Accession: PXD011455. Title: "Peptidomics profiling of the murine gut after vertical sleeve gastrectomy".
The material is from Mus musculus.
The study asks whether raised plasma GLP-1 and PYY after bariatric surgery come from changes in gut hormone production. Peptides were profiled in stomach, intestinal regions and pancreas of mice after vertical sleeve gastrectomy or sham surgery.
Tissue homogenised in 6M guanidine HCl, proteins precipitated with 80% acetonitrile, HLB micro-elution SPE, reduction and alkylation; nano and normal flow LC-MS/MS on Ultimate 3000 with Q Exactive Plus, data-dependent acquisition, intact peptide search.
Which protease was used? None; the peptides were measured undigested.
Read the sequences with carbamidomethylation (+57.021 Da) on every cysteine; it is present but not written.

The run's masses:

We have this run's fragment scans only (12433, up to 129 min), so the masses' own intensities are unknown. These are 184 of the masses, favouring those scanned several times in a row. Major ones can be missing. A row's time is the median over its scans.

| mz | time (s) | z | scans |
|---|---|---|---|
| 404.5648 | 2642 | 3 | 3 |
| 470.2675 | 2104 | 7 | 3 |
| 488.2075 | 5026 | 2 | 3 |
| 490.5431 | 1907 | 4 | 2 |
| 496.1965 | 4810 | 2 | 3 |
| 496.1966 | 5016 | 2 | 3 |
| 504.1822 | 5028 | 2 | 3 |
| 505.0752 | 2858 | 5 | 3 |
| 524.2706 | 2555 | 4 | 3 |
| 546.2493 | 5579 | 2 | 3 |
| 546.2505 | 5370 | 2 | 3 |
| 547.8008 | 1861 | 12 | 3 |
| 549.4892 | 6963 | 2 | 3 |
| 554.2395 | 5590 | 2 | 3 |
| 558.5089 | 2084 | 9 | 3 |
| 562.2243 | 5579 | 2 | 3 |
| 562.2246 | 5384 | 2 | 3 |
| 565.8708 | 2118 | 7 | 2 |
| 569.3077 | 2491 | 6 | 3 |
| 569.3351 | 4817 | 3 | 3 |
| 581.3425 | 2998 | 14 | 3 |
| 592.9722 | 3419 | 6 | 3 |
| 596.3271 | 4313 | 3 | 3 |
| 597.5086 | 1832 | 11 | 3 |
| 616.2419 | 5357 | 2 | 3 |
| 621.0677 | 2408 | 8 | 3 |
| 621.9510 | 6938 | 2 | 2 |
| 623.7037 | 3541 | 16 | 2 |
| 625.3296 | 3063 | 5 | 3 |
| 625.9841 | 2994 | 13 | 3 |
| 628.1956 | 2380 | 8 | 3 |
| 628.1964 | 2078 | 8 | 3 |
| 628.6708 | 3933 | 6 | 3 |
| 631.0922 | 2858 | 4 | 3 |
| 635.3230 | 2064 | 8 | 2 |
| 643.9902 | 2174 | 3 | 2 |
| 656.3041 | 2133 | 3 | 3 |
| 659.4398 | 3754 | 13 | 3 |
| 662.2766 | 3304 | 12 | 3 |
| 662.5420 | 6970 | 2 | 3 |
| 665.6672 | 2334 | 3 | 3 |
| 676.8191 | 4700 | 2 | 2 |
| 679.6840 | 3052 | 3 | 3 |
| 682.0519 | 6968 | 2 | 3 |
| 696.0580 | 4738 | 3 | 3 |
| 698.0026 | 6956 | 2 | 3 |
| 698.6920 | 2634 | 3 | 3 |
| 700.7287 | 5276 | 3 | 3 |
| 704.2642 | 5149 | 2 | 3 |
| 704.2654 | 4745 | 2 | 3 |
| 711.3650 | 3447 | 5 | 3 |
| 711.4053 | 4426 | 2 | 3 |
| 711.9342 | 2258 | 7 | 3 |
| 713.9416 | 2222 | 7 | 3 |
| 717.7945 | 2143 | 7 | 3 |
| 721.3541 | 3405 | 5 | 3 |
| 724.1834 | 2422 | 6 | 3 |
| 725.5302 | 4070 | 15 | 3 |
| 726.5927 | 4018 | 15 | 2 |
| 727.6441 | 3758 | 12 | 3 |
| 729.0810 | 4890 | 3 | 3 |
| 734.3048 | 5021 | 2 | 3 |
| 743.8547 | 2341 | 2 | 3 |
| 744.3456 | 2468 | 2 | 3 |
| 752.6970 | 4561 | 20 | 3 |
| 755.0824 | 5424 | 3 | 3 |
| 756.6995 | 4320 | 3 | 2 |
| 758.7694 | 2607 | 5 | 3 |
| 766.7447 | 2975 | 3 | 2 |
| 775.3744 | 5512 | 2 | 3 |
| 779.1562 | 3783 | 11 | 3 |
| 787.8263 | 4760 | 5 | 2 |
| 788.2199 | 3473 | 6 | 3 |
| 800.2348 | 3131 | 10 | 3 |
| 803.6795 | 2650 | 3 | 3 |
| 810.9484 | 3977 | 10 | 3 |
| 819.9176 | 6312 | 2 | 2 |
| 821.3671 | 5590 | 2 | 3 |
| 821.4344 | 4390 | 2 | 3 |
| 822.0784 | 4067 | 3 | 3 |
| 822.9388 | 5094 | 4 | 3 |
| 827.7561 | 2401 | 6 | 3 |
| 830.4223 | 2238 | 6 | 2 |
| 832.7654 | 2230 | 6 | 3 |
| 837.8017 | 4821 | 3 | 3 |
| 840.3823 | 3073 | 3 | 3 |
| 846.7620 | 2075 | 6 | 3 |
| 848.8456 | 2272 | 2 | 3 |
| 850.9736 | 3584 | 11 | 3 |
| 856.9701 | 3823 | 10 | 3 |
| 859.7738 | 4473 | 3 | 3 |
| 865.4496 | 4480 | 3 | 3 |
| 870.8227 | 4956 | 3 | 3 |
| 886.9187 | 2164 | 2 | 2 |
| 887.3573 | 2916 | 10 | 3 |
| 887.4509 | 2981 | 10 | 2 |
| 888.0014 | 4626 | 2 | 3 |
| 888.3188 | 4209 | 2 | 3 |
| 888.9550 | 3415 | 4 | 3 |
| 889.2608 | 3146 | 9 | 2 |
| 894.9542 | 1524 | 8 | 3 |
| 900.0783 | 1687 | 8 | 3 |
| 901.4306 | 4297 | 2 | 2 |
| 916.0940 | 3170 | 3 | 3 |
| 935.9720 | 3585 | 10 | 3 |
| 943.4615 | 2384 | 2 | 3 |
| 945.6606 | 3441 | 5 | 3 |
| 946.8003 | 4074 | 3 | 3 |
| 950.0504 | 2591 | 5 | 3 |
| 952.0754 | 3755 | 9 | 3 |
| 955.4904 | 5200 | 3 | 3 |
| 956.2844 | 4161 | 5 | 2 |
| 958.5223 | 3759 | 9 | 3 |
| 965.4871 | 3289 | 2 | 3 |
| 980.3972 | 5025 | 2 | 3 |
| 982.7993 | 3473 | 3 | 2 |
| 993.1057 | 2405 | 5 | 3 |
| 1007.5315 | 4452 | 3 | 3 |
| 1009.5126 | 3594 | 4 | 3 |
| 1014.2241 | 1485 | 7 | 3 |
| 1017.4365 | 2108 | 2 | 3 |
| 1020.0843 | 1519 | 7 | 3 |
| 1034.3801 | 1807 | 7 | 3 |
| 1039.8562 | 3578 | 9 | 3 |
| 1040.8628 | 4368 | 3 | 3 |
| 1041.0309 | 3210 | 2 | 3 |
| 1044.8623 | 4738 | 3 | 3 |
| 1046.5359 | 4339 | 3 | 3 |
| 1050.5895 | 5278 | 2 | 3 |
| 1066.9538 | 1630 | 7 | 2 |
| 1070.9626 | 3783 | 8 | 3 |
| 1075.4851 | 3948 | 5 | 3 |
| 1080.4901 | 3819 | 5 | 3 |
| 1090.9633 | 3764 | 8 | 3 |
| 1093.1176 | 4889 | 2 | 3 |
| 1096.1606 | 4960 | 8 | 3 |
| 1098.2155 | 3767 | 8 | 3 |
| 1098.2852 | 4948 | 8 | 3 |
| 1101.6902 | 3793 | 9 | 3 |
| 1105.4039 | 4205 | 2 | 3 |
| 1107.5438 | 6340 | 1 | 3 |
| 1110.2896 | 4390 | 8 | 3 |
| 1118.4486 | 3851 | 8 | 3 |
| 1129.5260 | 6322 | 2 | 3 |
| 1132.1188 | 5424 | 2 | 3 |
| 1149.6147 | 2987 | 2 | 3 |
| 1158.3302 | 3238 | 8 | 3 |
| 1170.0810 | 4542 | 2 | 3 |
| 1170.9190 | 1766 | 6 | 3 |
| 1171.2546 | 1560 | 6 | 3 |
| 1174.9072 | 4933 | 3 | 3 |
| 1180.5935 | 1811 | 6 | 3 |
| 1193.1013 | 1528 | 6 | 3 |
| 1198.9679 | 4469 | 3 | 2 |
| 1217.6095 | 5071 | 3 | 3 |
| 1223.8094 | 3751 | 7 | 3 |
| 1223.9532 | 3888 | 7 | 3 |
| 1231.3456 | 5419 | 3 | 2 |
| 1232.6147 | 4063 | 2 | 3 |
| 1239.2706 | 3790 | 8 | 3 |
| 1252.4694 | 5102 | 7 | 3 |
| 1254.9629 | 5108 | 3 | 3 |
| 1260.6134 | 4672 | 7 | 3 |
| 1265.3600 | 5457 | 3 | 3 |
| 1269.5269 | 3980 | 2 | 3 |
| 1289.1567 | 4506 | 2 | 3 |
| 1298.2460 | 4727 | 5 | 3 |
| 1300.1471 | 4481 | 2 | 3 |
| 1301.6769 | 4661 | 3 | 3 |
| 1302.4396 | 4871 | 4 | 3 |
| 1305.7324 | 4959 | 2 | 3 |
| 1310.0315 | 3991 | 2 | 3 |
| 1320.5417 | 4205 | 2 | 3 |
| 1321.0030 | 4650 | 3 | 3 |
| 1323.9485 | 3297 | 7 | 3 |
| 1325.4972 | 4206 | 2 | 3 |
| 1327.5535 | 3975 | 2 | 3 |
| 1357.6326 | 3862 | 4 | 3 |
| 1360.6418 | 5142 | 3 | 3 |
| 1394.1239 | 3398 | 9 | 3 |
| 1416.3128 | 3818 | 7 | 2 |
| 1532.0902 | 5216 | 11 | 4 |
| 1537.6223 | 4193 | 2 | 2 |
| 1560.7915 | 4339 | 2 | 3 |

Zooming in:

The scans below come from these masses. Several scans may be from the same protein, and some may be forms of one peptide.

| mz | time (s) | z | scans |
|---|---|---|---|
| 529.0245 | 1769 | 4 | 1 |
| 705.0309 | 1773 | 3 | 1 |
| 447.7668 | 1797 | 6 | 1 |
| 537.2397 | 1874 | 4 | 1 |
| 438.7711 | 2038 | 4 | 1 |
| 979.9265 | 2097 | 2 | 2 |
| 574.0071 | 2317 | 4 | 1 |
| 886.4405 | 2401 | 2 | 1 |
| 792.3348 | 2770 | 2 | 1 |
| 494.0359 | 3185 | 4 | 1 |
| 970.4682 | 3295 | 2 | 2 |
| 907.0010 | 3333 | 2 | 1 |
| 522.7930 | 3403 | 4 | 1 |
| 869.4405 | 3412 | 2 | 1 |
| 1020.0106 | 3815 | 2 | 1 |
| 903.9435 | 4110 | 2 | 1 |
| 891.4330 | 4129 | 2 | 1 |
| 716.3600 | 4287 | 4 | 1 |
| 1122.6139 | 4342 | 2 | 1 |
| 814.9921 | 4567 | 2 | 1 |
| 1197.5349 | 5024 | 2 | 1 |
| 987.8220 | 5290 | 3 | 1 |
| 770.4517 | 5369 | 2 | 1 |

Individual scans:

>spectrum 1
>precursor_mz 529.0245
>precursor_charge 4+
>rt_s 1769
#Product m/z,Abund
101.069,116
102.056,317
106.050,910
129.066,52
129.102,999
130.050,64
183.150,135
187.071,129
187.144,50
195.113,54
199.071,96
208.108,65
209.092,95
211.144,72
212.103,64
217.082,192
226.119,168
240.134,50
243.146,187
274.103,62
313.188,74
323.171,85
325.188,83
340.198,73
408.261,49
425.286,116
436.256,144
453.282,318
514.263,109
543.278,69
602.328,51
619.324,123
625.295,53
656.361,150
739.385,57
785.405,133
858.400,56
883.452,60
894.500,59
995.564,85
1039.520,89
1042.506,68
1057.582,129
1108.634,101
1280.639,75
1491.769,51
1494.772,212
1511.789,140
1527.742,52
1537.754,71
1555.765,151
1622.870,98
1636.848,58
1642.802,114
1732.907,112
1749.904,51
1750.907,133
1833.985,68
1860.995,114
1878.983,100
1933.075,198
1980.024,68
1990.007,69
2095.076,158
Ion assignments:
ion	m/z
y1	106.050
b4	453.282
immonium E	102.056
b13	1494.772
y2-H2O	217.082
b2	243.146
b2-NH3	226.119
int. PSKETI	656.361
b4-NH3	436.256
int. PL-CO	183.150
b15	1750.907
int. GE	187.071
immonium Q	101.069
a4	425.286
b17-H2O	1860.995
y15-H2O	1642.802
b15-H2O	1732.907
int. QEKQ	514.263
b10	1108.634
b17	1878.983
b14	1622.870
b9	995.564
b3-NH3	323.171
int. NPL	325.188
int. PSK	313.188
b3	340.198
int. PL	211.144
b18-H2O	1990.007
int. PSKET	543.278
int. NP	212.103
y3-H2O	274.103
b8	894.500
b13-NH3 2+	739.385
y8-H2O	858.400
int. AG	129.066
Candidate sequences:
* KNPLPSKETIEQEKQAGES - very strong, 99%
Protein: Thymosin beta-4 (Tmsb4x, P20065)

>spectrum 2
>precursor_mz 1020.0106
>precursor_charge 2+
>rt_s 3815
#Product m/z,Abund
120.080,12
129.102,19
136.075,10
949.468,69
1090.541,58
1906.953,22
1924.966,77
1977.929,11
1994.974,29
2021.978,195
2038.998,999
Ion assignments:
ion	m/z
b8	949.468
y9	1090.541
b16	1906.953
immonium Y	136.075
Candidate sequences:
* TRVSNYIDWINSVMARN - weak, 60%
Protein: Chymotrypsin-like elastase family member 2A (Cela2a, P05208), if the peptide is right

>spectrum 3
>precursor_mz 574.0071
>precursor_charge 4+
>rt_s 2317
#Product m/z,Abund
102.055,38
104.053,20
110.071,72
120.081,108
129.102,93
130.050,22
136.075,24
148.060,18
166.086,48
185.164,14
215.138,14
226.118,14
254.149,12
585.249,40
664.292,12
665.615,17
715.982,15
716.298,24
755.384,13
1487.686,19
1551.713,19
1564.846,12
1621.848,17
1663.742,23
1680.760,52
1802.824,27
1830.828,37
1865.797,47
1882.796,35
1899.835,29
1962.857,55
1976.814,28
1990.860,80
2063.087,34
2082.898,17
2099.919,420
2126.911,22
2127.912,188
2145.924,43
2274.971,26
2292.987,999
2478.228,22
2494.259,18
Ion assignments:
ion	m/z
precursor	2292.987
a17	2099.919
b17	2127.912
immonium F	120.081
b16	1990.860
immonium H	110.071
a16	1962.857
y12	1680.760
y1	166.086
y14-NH3	1865.797
immonium E	102.055
b15	1830.828
a15	1802.824
y12-NH3	1663.742
y11	1551.713
a3	254.149
b16 3+	664.292
Candidate sequences:
* (pyro)-QGLESDERFRTRENECHF - strong, 90%
Protein: Peroxiredoxin-4 (Prdx4, O08807)

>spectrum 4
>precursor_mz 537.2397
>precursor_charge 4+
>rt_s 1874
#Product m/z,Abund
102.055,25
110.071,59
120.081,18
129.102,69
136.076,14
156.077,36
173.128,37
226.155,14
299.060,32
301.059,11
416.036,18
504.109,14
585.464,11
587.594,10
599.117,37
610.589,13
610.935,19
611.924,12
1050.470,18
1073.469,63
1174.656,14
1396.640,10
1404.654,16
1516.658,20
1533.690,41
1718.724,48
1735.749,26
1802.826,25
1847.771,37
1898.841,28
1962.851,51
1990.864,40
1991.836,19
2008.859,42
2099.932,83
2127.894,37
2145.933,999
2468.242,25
Compared with scan 3, the neutral mass is about 147.07 Da lighter. Shared peaks include scan 3's b16. Moved by the same mass: scan 3's y11 to 1404.654 (y10 here), y12 to 1533.690 (y11 here).
Ion assignments:
ion	m/z
precursor	2145.933
precursor 2+	1073.469
immonium H	110.071
y13-NH3	1718.724
y11	1533.690
b16	1990.864
y14-NH3	1847.771
y1	156.077
y13	1735.749
immonium E	102.055
y11-NH3	1516.658
immonium F	120.081
y10	1404.654
Candidate sequences:
* (pyro)-QGLESDERFRTRENECH - strong, 90%
Protein: Peroxiredoxin-4 (Prdx4, O08807)

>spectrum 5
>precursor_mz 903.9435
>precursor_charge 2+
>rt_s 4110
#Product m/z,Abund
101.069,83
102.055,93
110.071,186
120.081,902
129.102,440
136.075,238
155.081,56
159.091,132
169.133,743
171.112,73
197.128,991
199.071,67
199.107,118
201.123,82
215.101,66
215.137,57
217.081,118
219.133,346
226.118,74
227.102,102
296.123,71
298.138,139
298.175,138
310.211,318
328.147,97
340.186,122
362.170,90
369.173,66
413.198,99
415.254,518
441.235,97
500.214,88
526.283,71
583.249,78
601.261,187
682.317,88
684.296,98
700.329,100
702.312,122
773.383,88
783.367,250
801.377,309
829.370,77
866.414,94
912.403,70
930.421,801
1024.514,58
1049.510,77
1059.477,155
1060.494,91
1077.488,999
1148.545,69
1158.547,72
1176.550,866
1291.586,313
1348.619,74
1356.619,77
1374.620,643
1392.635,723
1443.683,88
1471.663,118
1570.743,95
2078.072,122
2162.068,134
Ion assignments:
ion	m/z
b9	1077.488
int. PV	197.128
immonium F	120.081
b10	1176.550
b8	930.421
int. PV-CO	169.133
b12	1392.635
b12-H2O	1374.620
y4	415.254
y2	219.133
int. PVI	310.211
b11	1291.586
b7	801.377
b7-H2O	783.367
b5	601.261
b9-H2O	1059.477
int. TPV	298.175
b6	702.312
int. PEL	340.186
b13-H2O	1471.663
b2	199.107
int. DT	217.081
int. PE	227.102
int. PELCTV	700.329
b6-H2O	684.296
b4	441.235
b3	328.147
b14-H2O	1570.743
immonium E	102.055
int. FVD	362.170
int. PELC	500.214
a7	773.383
y2-H2O	201.123
b5-H2O	583.249
a2	171.112
b10-H2O	1158.547
b8-H2O	912.403
int. DT-H2O	199.071
int. VD	215.101
Candidate sequences:
* TPELCTVEFVDTPVIS - very strong, 99%
Protein: Beta-galactosidase (Glb1, P23780)

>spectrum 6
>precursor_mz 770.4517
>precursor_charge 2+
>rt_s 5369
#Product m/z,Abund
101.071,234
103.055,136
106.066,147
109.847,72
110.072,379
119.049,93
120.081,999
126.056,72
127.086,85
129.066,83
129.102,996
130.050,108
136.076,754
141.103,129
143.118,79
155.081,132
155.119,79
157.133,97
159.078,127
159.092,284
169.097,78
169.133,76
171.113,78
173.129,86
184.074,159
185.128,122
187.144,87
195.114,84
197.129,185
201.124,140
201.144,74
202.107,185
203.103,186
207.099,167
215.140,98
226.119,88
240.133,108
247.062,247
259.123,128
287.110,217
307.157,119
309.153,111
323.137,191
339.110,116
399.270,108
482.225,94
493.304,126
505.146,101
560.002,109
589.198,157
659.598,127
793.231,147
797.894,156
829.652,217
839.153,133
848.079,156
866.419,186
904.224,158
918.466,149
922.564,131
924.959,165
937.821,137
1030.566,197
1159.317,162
Ion assignments: nothing assigned
Candidate sequences: no reliable match

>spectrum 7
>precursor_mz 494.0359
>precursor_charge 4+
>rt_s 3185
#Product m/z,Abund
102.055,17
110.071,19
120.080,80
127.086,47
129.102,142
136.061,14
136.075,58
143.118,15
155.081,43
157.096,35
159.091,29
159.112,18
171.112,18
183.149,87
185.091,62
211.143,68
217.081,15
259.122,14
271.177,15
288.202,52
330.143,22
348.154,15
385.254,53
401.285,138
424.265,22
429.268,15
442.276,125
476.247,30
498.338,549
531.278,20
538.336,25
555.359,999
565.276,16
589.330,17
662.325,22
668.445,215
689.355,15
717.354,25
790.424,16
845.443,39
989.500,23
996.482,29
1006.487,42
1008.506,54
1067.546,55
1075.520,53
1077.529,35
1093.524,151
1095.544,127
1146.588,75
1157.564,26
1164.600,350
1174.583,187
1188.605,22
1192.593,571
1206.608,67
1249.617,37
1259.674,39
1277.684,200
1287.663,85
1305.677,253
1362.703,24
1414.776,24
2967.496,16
Ion assignments:
ion	m/z
y5	555.359
y4	498.338
b11	1305.677
y6	668.445
a11	1277.684
y3	401.285
a2	183.149
b11-H2O	1287.663
b2	211.143
b10	1206.608
int. PS	185.091
immonium Y	136.075
y2	288.202
int. GP-CO	127.086
int. GP	155.081
int. PS-CO	157.096
int. PSYK	476.247
immonium W	159.091
y5-NH3	538.336
int. PSY-H2O	330.143
b10-H2O	1188.605
int. GPIR	424.265
int. PSYKW	662.325
int. IG	171.112
b5	589.330
int. PSYKWK	790.424
int. SYKW	565.276
int. TD	217.081
int. PSY	348.154
int. IG-CO	143.118
y2-NH3	271.177
Candidate sequences:
* IPSYKWKTDSVIGPIRL - very strong, 99%
Protein: CUB and zona pellucida-like domain-containing protein 1 (Cuzd1, P70412)

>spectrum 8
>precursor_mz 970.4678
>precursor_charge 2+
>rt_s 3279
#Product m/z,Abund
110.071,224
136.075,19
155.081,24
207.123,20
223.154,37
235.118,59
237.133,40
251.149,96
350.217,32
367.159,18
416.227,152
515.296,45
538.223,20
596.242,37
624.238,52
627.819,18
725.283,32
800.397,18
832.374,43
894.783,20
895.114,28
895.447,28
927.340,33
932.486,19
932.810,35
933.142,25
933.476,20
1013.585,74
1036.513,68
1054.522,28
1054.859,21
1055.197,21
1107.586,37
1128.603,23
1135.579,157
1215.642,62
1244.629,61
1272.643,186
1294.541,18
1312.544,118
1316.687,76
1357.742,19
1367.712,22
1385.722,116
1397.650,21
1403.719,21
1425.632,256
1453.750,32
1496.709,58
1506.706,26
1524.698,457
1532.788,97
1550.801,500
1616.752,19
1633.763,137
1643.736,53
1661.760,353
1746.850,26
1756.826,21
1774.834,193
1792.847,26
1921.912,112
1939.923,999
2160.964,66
Ion assignments:
ion	m/z
precursor	1939.923
y14	1550.801
b14	1524.698
b15	1661.760
b13	1425.632
immonium H	110.071
b16	1774.834
y3	416.227
a15	1633.763
b12	1312.544
y14-H2O	1532.788
int. HL	251.149
y12	1316.687
y9	1013.585
y11	1215.642
int. PH	235.118
a14	1496.709
b15-H2O	1643.736
b5	624.238
y4	515.296
int. VH	237.133
a5	596.242
int. HL-CO	223.154
b8	927.340
b6	725.283
int. IVH	350.217
y13	1453.750
a16	1746.850
y10	1128.603
b16-H2O	1756.826
int. PH-CO	207.123
int. PHTSD	538.223
immonium Y	136.075
b12-H2O	1294.541
Candidate sequences:
* (pyro)-QYDPHTSDGRTAIVHLF - very strong, 99%
Protein: Pancreatic alpha-amylase 2a5 (Amy2a5, P00688)

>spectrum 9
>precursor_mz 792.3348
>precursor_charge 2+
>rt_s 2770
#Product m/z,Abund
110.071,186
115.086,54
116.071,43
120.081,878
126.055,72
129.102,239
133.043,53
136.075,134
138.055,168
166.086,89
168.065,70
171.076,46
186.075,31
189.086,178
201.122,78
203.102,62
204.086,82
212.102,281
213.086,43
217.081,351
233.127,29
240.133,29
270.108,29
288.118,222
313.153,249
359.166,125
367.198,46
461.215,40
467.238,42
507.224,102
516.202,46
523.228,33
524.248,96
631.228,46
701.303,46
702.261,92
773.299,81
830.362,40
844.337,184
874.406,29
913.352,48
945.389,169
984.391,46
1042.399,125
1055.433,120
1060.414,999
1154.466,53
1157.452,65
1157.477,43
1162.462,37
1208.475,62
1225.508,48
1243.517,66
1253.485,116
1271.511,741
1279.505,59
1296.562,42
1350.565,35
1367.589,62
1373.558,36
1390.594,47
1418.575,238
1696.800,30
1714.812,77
Ion assignments:
ion	m/z
b10	1060.414
immonium F	120.081
b12	1271.511
b2	217.081
int. PN	212.102
y2	313.153
b13	1418.575
b3	288.118
a2	189.086
b9	945.389
b10-H2O	1042.399
y4-NH3	507.224
y4	524.248
y1	166.086
a12	1243.517
y10-NH3	1208.475
y12	1367.589
y9	1154.466
y10	1225.508
int. DRED	516.202
b11	1157.477
int. DP	213.086
b8	830.362
y12-NH3	1350.565
b3-H2O	270.108
Candidate sequences:
* SEAAADREDDPNFF - very strong, 99%
Protein: Glutamate dehydrogenase 1, mitochondrial (Glud1, P26443)

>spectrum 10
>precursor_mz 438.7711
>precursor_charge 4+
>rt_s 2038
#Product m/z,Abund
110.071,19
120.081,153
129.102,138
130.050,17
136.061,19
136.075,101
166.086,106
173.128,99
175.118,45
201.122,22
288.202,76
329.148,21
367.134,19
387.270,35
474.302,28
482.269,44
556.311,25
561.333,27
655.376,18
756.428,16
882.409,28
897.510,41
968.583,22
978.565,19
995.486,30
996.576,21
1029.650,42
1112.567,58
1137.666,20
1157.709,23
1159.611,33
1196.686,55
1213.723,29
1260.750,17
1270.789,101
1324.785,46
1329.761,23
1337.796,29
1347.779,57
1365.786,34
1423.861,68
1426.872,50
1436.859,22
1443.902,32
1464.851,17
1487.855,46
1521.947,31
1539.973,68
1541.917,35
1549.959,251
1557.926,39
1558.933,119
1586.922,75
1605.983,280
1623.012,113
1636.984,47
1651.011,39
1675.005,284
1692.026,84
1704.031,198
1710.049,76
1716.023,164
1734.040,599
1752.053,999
Ion assignments:
ion	m/z
precursor	1752.053
y16-H2O	1623.012
y13	1270.789
y15	1539.973
b4	482.269
y12	1157.709
y2-H2O	201.122
Candidate sequences:
* (pyro)-QTLRIIVVTLAAALSSL - moderate, 80%
Protein: Predicted gene, EG434674 (Slc22a28, B2RT89), if the peptide is right

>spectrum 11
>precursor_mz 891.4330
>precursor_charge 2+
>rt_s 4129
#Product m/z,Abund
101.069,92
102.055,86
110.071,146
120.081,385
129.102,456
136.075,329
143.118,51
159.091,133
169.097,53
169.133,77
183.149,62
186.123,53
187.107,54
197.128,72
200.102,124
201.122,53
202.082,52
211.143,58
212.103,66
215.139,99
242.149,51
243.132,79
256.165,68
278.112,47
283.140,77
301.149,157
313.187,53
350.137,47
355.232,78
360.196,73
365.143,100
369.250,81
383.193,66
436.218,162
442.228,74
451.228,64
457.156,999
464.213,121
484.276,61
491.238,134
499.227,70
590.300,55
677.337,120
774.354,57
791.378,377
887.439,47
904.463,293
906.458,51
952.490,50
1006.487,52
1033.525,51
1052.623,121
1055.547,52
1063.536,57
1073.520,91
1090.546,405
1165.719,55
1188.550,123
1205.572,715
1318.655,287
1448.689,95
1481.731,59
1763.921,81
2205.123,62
Ion assignments:
ion	m/z
y10	1205.572
y9	1090.546
y7	791.378
immonium Y	136.075
y8	904.463
y11	1318.655
a4	436.218
b3	301.149
y4	491.238
immonium W	159.091
y10-NH3	1188.550
b4	464.213
y6	677.337
int. SNY	365.143
y9-NH3	1073.520
b3-H2O	283.140
y3	360.196
y12	1481.731
y7-NH3	774.354
y5	590.300
b2	187.107
b2-H2O	169.097
int. SN	202.082
int. NY	278.112
y8-NH3	887.439
Candidate sequences:
* VSNYIDWINSVMARN - very strong, 99%
Protein: Chymotrypsin-like elastase family member 2A (Cela2a, P05208)

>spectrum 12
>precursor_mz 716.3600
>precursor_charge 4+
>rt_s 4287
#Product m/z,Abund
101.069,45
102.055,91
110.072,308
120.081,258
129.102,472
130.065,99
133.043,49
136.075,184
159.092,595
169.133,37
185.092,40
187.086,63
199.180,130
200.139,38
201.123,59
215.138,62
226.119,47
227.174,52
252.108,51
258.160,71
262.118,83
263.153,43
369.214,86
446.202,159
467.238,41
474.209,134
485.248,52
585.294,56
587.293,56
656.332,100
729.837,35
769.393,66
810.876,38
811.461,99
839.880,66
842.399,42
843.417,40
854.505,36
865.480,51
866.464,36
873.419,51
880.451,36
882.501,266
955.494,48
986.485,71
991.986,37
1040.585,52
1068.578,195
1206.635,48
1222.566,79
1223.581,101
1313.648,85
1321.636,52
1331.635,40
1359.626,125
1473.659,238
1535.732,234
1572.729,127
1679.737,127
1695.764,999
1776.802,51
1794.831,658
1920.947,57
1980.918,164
Ion assignments:
ion	m/z
y14	1695.764
y15	1794.831
immonium W	159.092
immonium H	110.072
b8	882.501
immonium F	120.081
y13	1535.732
b9	1068.578
y16	1980.918
y4	474.209
a2	199.180
b7	811.461
int. NF	262.118
y14-NH3 2+	839.880
y5	587.293
a9	1040.585
b2	227.174
b8-NH3	865.480
int. HN	252.108
immonium C(cam)	133.043
b3-H2O 2+	169.133
a8	854.505
Candidate sequences:
* LLKNINDAWVCTNDMFRLALHNFG - strong, 90%
Protein: Nuclear transport factor 2 (Nutf2, P61971)

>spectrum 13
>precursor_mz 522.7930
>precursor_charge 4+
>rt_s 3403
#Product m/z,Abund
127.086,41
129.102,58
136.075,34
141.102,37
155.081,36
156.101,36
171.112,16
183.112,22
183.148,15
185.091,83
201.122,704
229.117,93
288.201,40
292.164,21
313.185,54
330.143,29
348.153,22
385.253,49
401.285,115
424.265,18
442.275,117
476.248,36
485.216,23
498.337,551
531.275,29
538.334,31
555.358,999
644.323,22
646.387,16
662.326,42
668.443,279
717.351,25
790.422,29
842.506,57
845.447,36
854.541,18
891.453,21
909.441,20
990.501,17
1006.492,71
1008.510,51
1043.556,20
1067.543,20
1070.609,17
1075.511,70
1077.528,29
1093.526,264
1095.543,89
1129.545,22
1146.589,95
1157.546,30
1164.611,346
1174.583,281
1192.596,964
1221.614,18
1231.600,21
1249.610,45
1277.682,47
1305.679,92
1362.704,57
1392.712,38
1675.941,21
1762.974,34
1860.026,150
Compared with scan 7, the neutral mass is about 115.03 Da heavier. The peaks in common include that scan's y2, y3, y4, y5 and y6.
Ion assignments:
ion	m/z
y5	555.358
a2	201.122
y4	498.337
y6	668.443
y16	1860.026
y3	401.285
b2	229.117
int. PS	185.091
int. PSYKW	662.326
int. GP-CO	127.086
y2	288.201
int. GP	155.081
int. PSYK	476.248
y15	1762.974
immonium Y	136.075
y5-NH3	538.334
int. PSYKWK	790.422
int. PSY-H2O	330.143
int. PSY	348.153
y14	1675.941
int. YK	292.164
int. GPIR	424.265
y8	854.541
y10	1070.609
int. IG	171.112
Candidate sequences:
* DIPSYKWKTDSVIGPIRL - very strong, 99%
Protein: CUB and zona pellucida-like domain-containing protein 1 (Cuzd1, P70412)

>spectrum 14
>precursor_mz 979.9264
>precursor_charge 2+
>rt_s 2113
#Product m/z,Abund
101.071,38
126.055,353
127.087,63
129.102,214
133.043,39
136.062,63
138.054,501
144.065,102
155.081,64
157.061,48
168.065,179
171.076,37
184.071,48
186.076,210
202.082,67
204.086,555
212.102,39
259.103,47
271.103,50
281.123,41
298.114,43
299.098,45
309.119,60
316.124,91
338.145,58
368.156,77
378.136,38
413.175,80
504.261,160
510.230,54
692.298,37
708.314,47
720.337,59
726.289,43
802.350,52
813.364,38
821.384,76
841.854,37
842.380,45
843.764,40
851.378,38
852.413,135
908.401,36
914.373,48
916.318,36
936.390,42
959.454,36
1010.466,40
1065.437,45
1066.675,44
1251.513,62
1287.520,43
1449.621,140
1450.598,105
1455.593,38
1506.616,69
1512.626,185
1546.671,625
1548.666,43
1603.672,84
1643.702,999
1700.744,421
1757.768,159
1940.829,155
Ion assignments:
ion	m/z
y13	1546.671
y15	1700.744
y16	1757.768
b5	316.124
b6	413.175
b3	202.082
b3-H2O	184.071
b4	259.103
b5-H2O	298.114
immonium C(cam)	133.043
int. GGP	212.102
immonium Q	101.071
y14-H2O 2+	813.364
Candidate sequences:
* GGSGGPARCPLCQEPFPDG - moderate, 70%
Protein: E3 ubiquitin-protein ligase TRIM47 (Trim47, Q8C0E3), if the peptide is right

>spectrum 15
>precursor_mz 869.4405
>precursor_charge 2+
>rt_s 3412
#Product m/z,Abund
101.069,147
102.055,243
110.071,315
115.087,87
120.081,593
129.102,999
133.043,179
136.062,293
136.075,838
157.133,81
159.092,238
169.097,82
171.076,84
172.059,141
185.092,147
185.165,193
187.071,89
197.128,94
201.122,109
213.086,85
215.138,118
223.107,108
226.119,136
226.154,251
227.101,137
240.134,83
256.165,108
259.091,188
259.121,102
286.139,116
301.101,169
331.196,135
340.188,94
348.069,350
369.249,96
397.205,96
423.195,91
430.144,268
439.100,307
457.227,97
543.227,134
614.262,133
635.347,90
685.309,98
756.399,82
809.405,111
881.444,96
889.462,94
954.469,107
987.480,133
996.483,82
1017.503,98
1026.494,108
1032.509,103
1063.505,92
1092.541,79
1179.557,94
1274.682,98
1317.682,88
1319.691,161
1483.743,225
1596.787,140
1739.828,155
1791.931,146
Ion assignments: nothing assigned
Candidate sequences: none found

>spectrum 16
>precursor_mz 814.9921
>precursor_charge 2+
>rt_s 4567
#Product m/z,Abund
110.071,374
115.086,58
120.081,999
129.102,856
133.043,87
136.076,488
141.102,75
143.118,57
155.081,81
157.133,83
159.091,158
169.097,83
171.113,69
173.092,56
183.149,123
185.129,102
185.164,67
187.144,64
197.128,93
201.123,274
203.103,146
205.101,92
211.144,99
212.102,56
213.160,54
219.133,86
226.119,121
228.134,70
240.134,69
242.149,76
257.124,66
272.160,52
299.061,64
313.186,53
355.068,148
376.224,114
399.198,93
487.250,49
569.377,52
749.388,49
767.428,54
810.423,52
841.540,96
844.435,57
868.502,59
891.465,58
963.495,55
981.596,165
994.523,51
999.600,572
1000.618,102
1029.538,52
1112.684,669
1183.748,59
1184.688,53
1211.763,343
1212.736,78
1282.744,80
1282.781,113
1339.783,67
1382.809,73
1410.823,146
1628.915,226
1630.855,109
Ion assignments:
ion	m/z
b10	1112.684
b9	999.600
b11	1211.763
y2-H2O	201.123
b9-H2O	981.596
b14	1410.823
b12	1282.781
b7	841.540
y2	219.133
int. GAL	242.149
int. VAG	228.134
int. AGAL	313.186
y3-H2O	272.160
Candidate sequences:
* MIRTLLLSALVAGALS - strong, 90%
Protein: Chymotrypsin-like elastase family member 2A (Cela2a, P05208)

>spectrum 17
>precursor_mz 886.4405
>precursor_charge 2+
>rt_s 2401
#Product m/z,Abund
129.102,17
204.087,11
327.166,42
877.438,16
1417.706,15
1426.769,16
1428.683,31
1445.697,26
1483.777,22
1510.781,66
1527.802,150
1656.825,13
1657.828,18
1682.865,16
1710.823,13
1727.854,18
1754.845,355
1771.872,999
Ion assignments:
ion	m/z
precursor	1771.872
y15	1527.802
y15-NH3	1510.781
y3	327.166
b14-NH3	1428.683
b14	1445.697
precursor-H2O 2+	877.438
y14	1426.769
Candidate sequences:
* (ac)-SDTPASTFGGRRAVPPN - weak, 60%
Protein: Coagulation factor XIII A chain (F13a1, Q8BH61), if the peptide is right

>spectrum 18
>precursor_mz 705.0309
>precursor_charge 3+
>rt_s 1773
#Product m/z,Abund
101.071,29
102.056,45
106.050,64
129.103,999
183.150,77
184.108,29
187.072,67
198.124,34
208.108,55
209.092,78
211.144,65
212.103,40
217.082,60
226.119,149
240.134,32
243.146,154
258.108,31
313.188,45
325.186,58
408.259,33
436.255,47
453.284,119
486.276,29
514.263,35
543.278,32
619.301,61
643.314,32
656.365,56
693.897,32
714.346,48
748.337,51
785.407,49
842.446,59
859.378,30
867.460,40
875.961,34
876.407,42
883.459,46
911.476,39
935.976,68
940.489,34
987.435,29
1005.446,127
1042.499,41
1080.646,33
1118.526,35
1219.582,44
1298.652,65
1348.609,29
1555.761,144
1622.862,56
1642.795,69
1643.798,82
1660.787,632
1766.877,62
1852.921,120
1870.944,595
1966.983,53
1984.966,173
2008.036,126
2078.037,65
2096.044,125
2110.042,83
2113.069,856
The same neutral mass as scan 1, at another charge and at about the same time. Recurring here: that scan's b2, b4, b14 and y1.
Ion assignments:
ion	m/z
precursor	2113.069
y15	1660.787
y17	1870.944
y18	1984.966
b2	243.146
b2-NH3	226.119
y9	1005.446
b18	2008.036
y17-H2O	1852.921
b4	453.284
y15-NH3	1643.798
int. PL-CO	183.150
y15-H2O	1642.795
y17 2+	935.976
int. GE	187.072
int. PL	211.144
y1	106.050
y6	619.301
y2-H2O	217.082
int. NPL	325.186
b14	1622.862
y18-H2O	1966.983
y7	748.337
b4-NH3	436.255
immonium E	102.056
int. PSK	313.188
y11	1219.582
y8	876.407
int. NP	212.103
b15-NH3 2+	867.460
b16 2+	911.476
int. QEKQ	514.263
y10	1118.526
b15 2+	875.961
int. PSKET	543.278
int. EQ	258.108
y8-NH3	859.378
y9-H2O	987.435
int. NP-CO	184.108
y12	1348.609
immonium Q	101.071
Candidate sequences:
* KNPLPSKETIEQEKQAGES - very strong, 99%
Protein: Thymosin beta-4 (Tmsb4x, P20065)

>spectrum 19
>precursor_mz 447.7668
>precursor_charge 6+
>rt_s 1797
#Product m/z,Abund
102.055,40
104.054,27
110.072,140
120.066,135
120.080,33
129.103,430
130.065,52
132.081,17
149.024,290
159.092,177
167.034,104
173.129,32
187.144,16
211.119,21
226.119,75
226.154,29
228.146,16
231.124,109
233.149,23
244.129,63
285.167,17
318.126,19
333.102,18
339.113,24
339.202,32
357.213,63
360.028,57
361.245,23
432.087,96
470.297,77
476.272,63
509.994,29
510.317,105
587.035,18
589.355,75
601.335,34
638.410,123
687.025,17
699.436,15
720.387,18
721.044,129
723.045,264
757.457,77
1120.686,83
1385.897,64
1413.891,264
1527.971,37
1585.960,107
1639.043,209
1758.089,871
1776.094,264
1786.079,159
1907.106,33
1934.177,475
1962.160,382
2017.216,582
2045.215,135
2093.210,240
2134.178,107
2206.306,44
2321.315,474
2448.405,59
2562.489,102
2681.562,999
Ion assignments:
ion	m/z
precursor	2681.562
b16-H2O	1758.089
a17	1934.177
b20	2321.315
b17	1962.160
b13	1413.891
b16	1776.094
b18	2093.210
b15	1639.043
immonium W	159.092
immonium H	110.072
y1	120.066
b6	638.410
b5	510.317
b22	2562.489
b7-H2O	757.457
int. LDKL	470.297
y5	589.355
a13	1385.897
int. LDK	357.213
int. DK	244.129
y4	476.272
b19	2206.306
y1-H2O	102.055
y16	1907.106
int. VAAP	339.202
int. PK	226.154
immonium M	104.054
y2	233.149
y3	361.245
b2-NH3	211.119
int. WM	318.126
y6	720.387
b3	285.167
b2	228.146
Candidate sequences:
* ARGPKKHLKRVAAPKHWMLDKLT - very strong, 99%
Protein: Small ribosomal subunit protein eS4 (Rps4x, P62702)

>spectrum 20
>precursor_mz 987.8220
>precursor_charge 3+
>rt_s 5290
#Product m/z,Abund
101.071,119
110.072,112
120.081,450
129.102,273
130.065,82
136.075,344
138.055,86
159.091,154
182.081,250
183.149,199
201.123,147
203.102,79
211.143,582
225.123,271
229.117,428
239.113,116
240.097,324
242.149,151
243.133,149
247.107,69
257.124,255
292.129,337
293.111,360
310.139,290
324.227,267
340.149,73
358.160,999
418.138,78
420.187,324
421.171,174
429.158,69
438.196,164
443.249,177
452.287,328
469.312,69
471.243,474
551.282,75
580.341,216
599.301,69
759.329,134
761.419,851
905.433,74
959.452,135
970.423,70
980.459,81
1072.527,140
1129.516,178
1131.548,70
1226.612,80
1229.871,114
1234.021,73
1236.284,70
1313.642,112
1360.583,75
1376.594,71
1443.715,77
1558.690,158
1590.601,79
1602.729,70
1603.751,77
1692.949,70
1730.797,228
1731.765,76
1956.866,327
Ion assignments:
ion	m/z
b3	358.160
y6	761.419
int. LP	211.143
b4	471.243
int. LD	229.117
y2-NH3	293.111
immonium Y	136.075
y2-H2O	292.129
int. PLIQ	452.287
b16-H2O	1956.866
y3-H2O	420.187
y2	310.139
b2-H2O	225.123
int. LLP	324.227
int. QQ	257.124
y1	182.081
int. PLIQQ	580.341
int. LP-CO	183.149
b9	1129.516
a4	443.249
y3-NH3	421.171
y3	438.196
immonium W	159.091
int. IQ	242.149
b2	243.133
int. LS	201.123
b6	759.329
immonium Q	101.071
int. QCE	418.138
y4	551.282
b3-H2O	340.149
b5	599.301
Candidate sequences:
* (ac)-SLDIQCEQLSDARWTELLPLIQQY - strong, 90%
Protein: Ribonuclease inhibitor (Rnh1, Q91VI7)

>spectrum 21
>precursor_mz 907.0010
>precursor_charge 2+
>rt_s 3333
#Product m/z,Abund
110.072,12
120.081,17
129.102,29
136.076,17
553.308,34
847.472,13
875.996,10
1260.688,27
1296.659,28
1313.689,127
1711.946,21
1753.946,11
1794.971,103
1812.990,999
Ion assignments:
ion	m/z
precursor	1812.990
b11	1313.689
b5	553.308
b11-NH3	1296.659
y11	1260.688
immonium Y	136.076
b15 2+	847.472
Candidate sequences:
* RPAIDYNRVLDLGPIT - weak, 60%
Protein: Pancreatic secretory granule membrane major glycoprotein GP2 (Gp2, Q9D733), if the peptide is right

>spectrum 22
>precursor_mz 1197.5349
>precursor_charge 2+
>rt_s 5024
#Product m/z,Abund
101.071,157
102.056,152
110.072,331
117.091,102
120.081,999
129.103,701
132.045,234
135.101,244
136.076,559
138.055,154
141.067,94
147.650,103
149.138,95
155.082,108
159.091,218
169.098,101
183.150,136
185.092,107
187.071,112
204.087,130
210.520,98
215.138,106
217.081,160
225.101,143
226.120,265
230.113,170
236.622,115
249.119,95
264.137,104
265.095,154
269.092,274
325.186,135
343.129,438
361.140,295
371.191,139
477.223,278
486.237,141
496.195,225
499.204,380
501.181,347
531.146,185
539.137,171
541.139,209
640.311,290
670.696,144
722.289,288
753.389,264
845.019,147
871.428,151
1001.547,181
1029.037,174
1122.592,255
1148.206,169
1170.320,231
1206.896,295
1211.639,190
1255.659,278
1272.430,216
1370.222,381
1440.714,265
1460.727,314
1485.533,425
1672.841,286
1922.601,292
Ion assignments: nothing assigned
Candidate sequences: no confident match

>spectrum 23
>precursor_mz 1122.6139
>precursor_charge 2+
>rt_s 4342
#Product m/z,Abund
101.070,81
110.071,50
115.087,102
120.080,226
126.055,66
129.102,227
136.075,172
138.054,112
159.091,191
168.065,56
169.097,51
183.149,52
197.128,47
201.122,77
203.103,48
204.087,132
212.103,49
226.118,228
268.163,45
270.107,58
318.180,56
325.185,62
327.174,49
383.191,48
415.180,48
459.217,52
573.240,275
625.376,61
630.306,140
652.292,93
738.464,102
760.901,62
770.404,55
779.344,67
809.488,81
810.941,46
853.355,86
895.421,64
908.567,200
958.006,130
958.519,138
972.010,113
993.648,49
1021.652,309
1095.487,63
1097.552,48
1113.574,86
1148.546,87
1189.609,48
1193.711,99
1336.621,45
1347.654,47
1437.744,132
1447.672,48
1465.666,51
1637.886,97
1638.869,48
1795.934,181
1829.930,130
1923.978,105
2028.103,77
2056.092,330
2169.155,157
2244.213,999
Ion assignments:
ion	m/z
precursor	2244.213
b20	2056.092
b10	1021.652
immonium F	120.080
b9	908.567
b18	1795.934
b21	2169.155
b14	1437.744
b19 2+	972.010
b7	738.464
b12	1193.711
b16	1637.886
y11-H2O	1148.546
b8	809.488
a20	2028.103
b15-H2O 2+	760.901
b6	625.376
int. GFL	318.180
a10	993.648
b3	327.174
int. IGDE	415.180
b16-NH3 2+	810.941
Candidate sequences:
* (ac)-AGRGKLIAVIGDEDTVTGFLLG - very strong, 99%
Protein: V-type proton ATPase subunit F (Atp6v1f, Q9D1K2)

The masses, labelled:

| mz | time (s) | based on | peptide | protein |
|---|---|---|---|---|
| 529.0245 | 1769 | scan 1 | KNPLPSKETIEQEKQAGES | Tmsb4x |
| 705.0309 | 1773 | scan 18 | KNPLPSKETIEQEKQAGES | Tmsb4x |
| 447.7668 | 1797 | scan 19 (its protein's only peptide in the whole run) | ARGPKKHLKRVAAPKHWMLDKLT | Rps4x (rests on one peptide) |
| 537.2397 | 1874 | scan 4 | (pyro)-QGLESDERFRTRENECH | Prdx4 |
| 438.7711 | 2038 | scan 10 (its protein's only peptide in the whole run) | (pyro)-QTLRIIVVTLAAALSSL (uncertain) | Slc22a28, if the peptide is right (rests on one peptide) |
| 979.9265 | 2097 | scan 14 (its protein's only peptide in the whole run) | GGSGGPARCPLCQEPFPDG (uncertain) | Trim47, if the peptide is right (rests on one peptide) |
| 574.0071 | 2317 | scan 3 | (pyro)-QGLESDERFRTRENECHF | Prdx4 |
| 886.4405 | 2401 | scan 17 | (ac)-SDTPASTFGGRRAVPPN (uncertain) | F13a1, if the peptide is right |
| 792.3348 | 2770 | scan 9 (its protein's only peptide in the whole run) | SEAAADREDDPNFF | Glud1 (rests on one peptide) |
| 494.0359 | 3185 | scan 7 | IPSYKWKTDSVIGPIRL | Cuzd1 |
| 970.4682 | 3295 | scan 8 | (pyro)-QYDPHTSDGRTAIVHLF | Amy2a5 |
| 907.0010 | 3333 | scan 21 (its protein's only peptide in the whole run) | RPAIDYNRVLDLGPIT (uncertain) | Gp2, if the peptide is right (rests on one peptide) |
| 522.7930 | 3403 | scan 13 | DIPSYKWKTDSVIGPIRL | Cuzd1 |
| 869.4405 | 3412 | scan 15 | no label | - |
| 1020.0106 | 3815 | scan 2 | TRVSNYIDWINSVMARN (uncertain) | Cela2a, if the peptide is right |
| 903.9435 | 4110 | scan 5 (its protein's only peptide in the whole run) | TPELCTVEFVDTPVIS | Glb1 (rests on one peptide) |
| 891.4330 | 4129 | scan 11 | VSNYIDWINSVMARN | Cela2a |
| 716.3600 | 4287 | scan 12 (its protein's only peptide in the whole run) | LLKNINDAWVCTNDMFRLALHNFG | Nutf2 (rests on one peptide) |
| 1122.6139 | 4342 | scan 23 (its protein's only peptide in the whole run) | (ac)-AGRGKLIAVIGDEDTVTGFLLG | Atp6v1f (rests on one peptide) |
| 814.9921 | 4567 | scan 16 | MIRTLLLSALVAGALS | Cela2a |
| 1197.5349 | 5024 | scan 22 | no label | - |
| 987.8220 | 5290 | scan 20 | (ac)-SLDIQCEQLSDARWTELLPLIQQY | Rnh1 |
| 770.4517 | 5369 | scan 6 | no label | - |

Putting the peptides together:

- Scans 3 and 4: 2 peptides of Peroxiredoxin-4 (Prdx4, O08807). These scans cover residues 39-56 of its 274 residues.
- Scans 7 and 13: 2 peptides of CUB and zona pellucida-like domain-containing protein 1 (Cuzd1, P70412). These scans cover residues 523-540 of its 607 residues.
- Scans 11 and 16: 2 peptides of Chymotrypsin-like elastase family member 2A (Cela2a, P05208). These scans cover residues 1-16 and 257-271 of its 271 residues. Scan 2 may belong here too.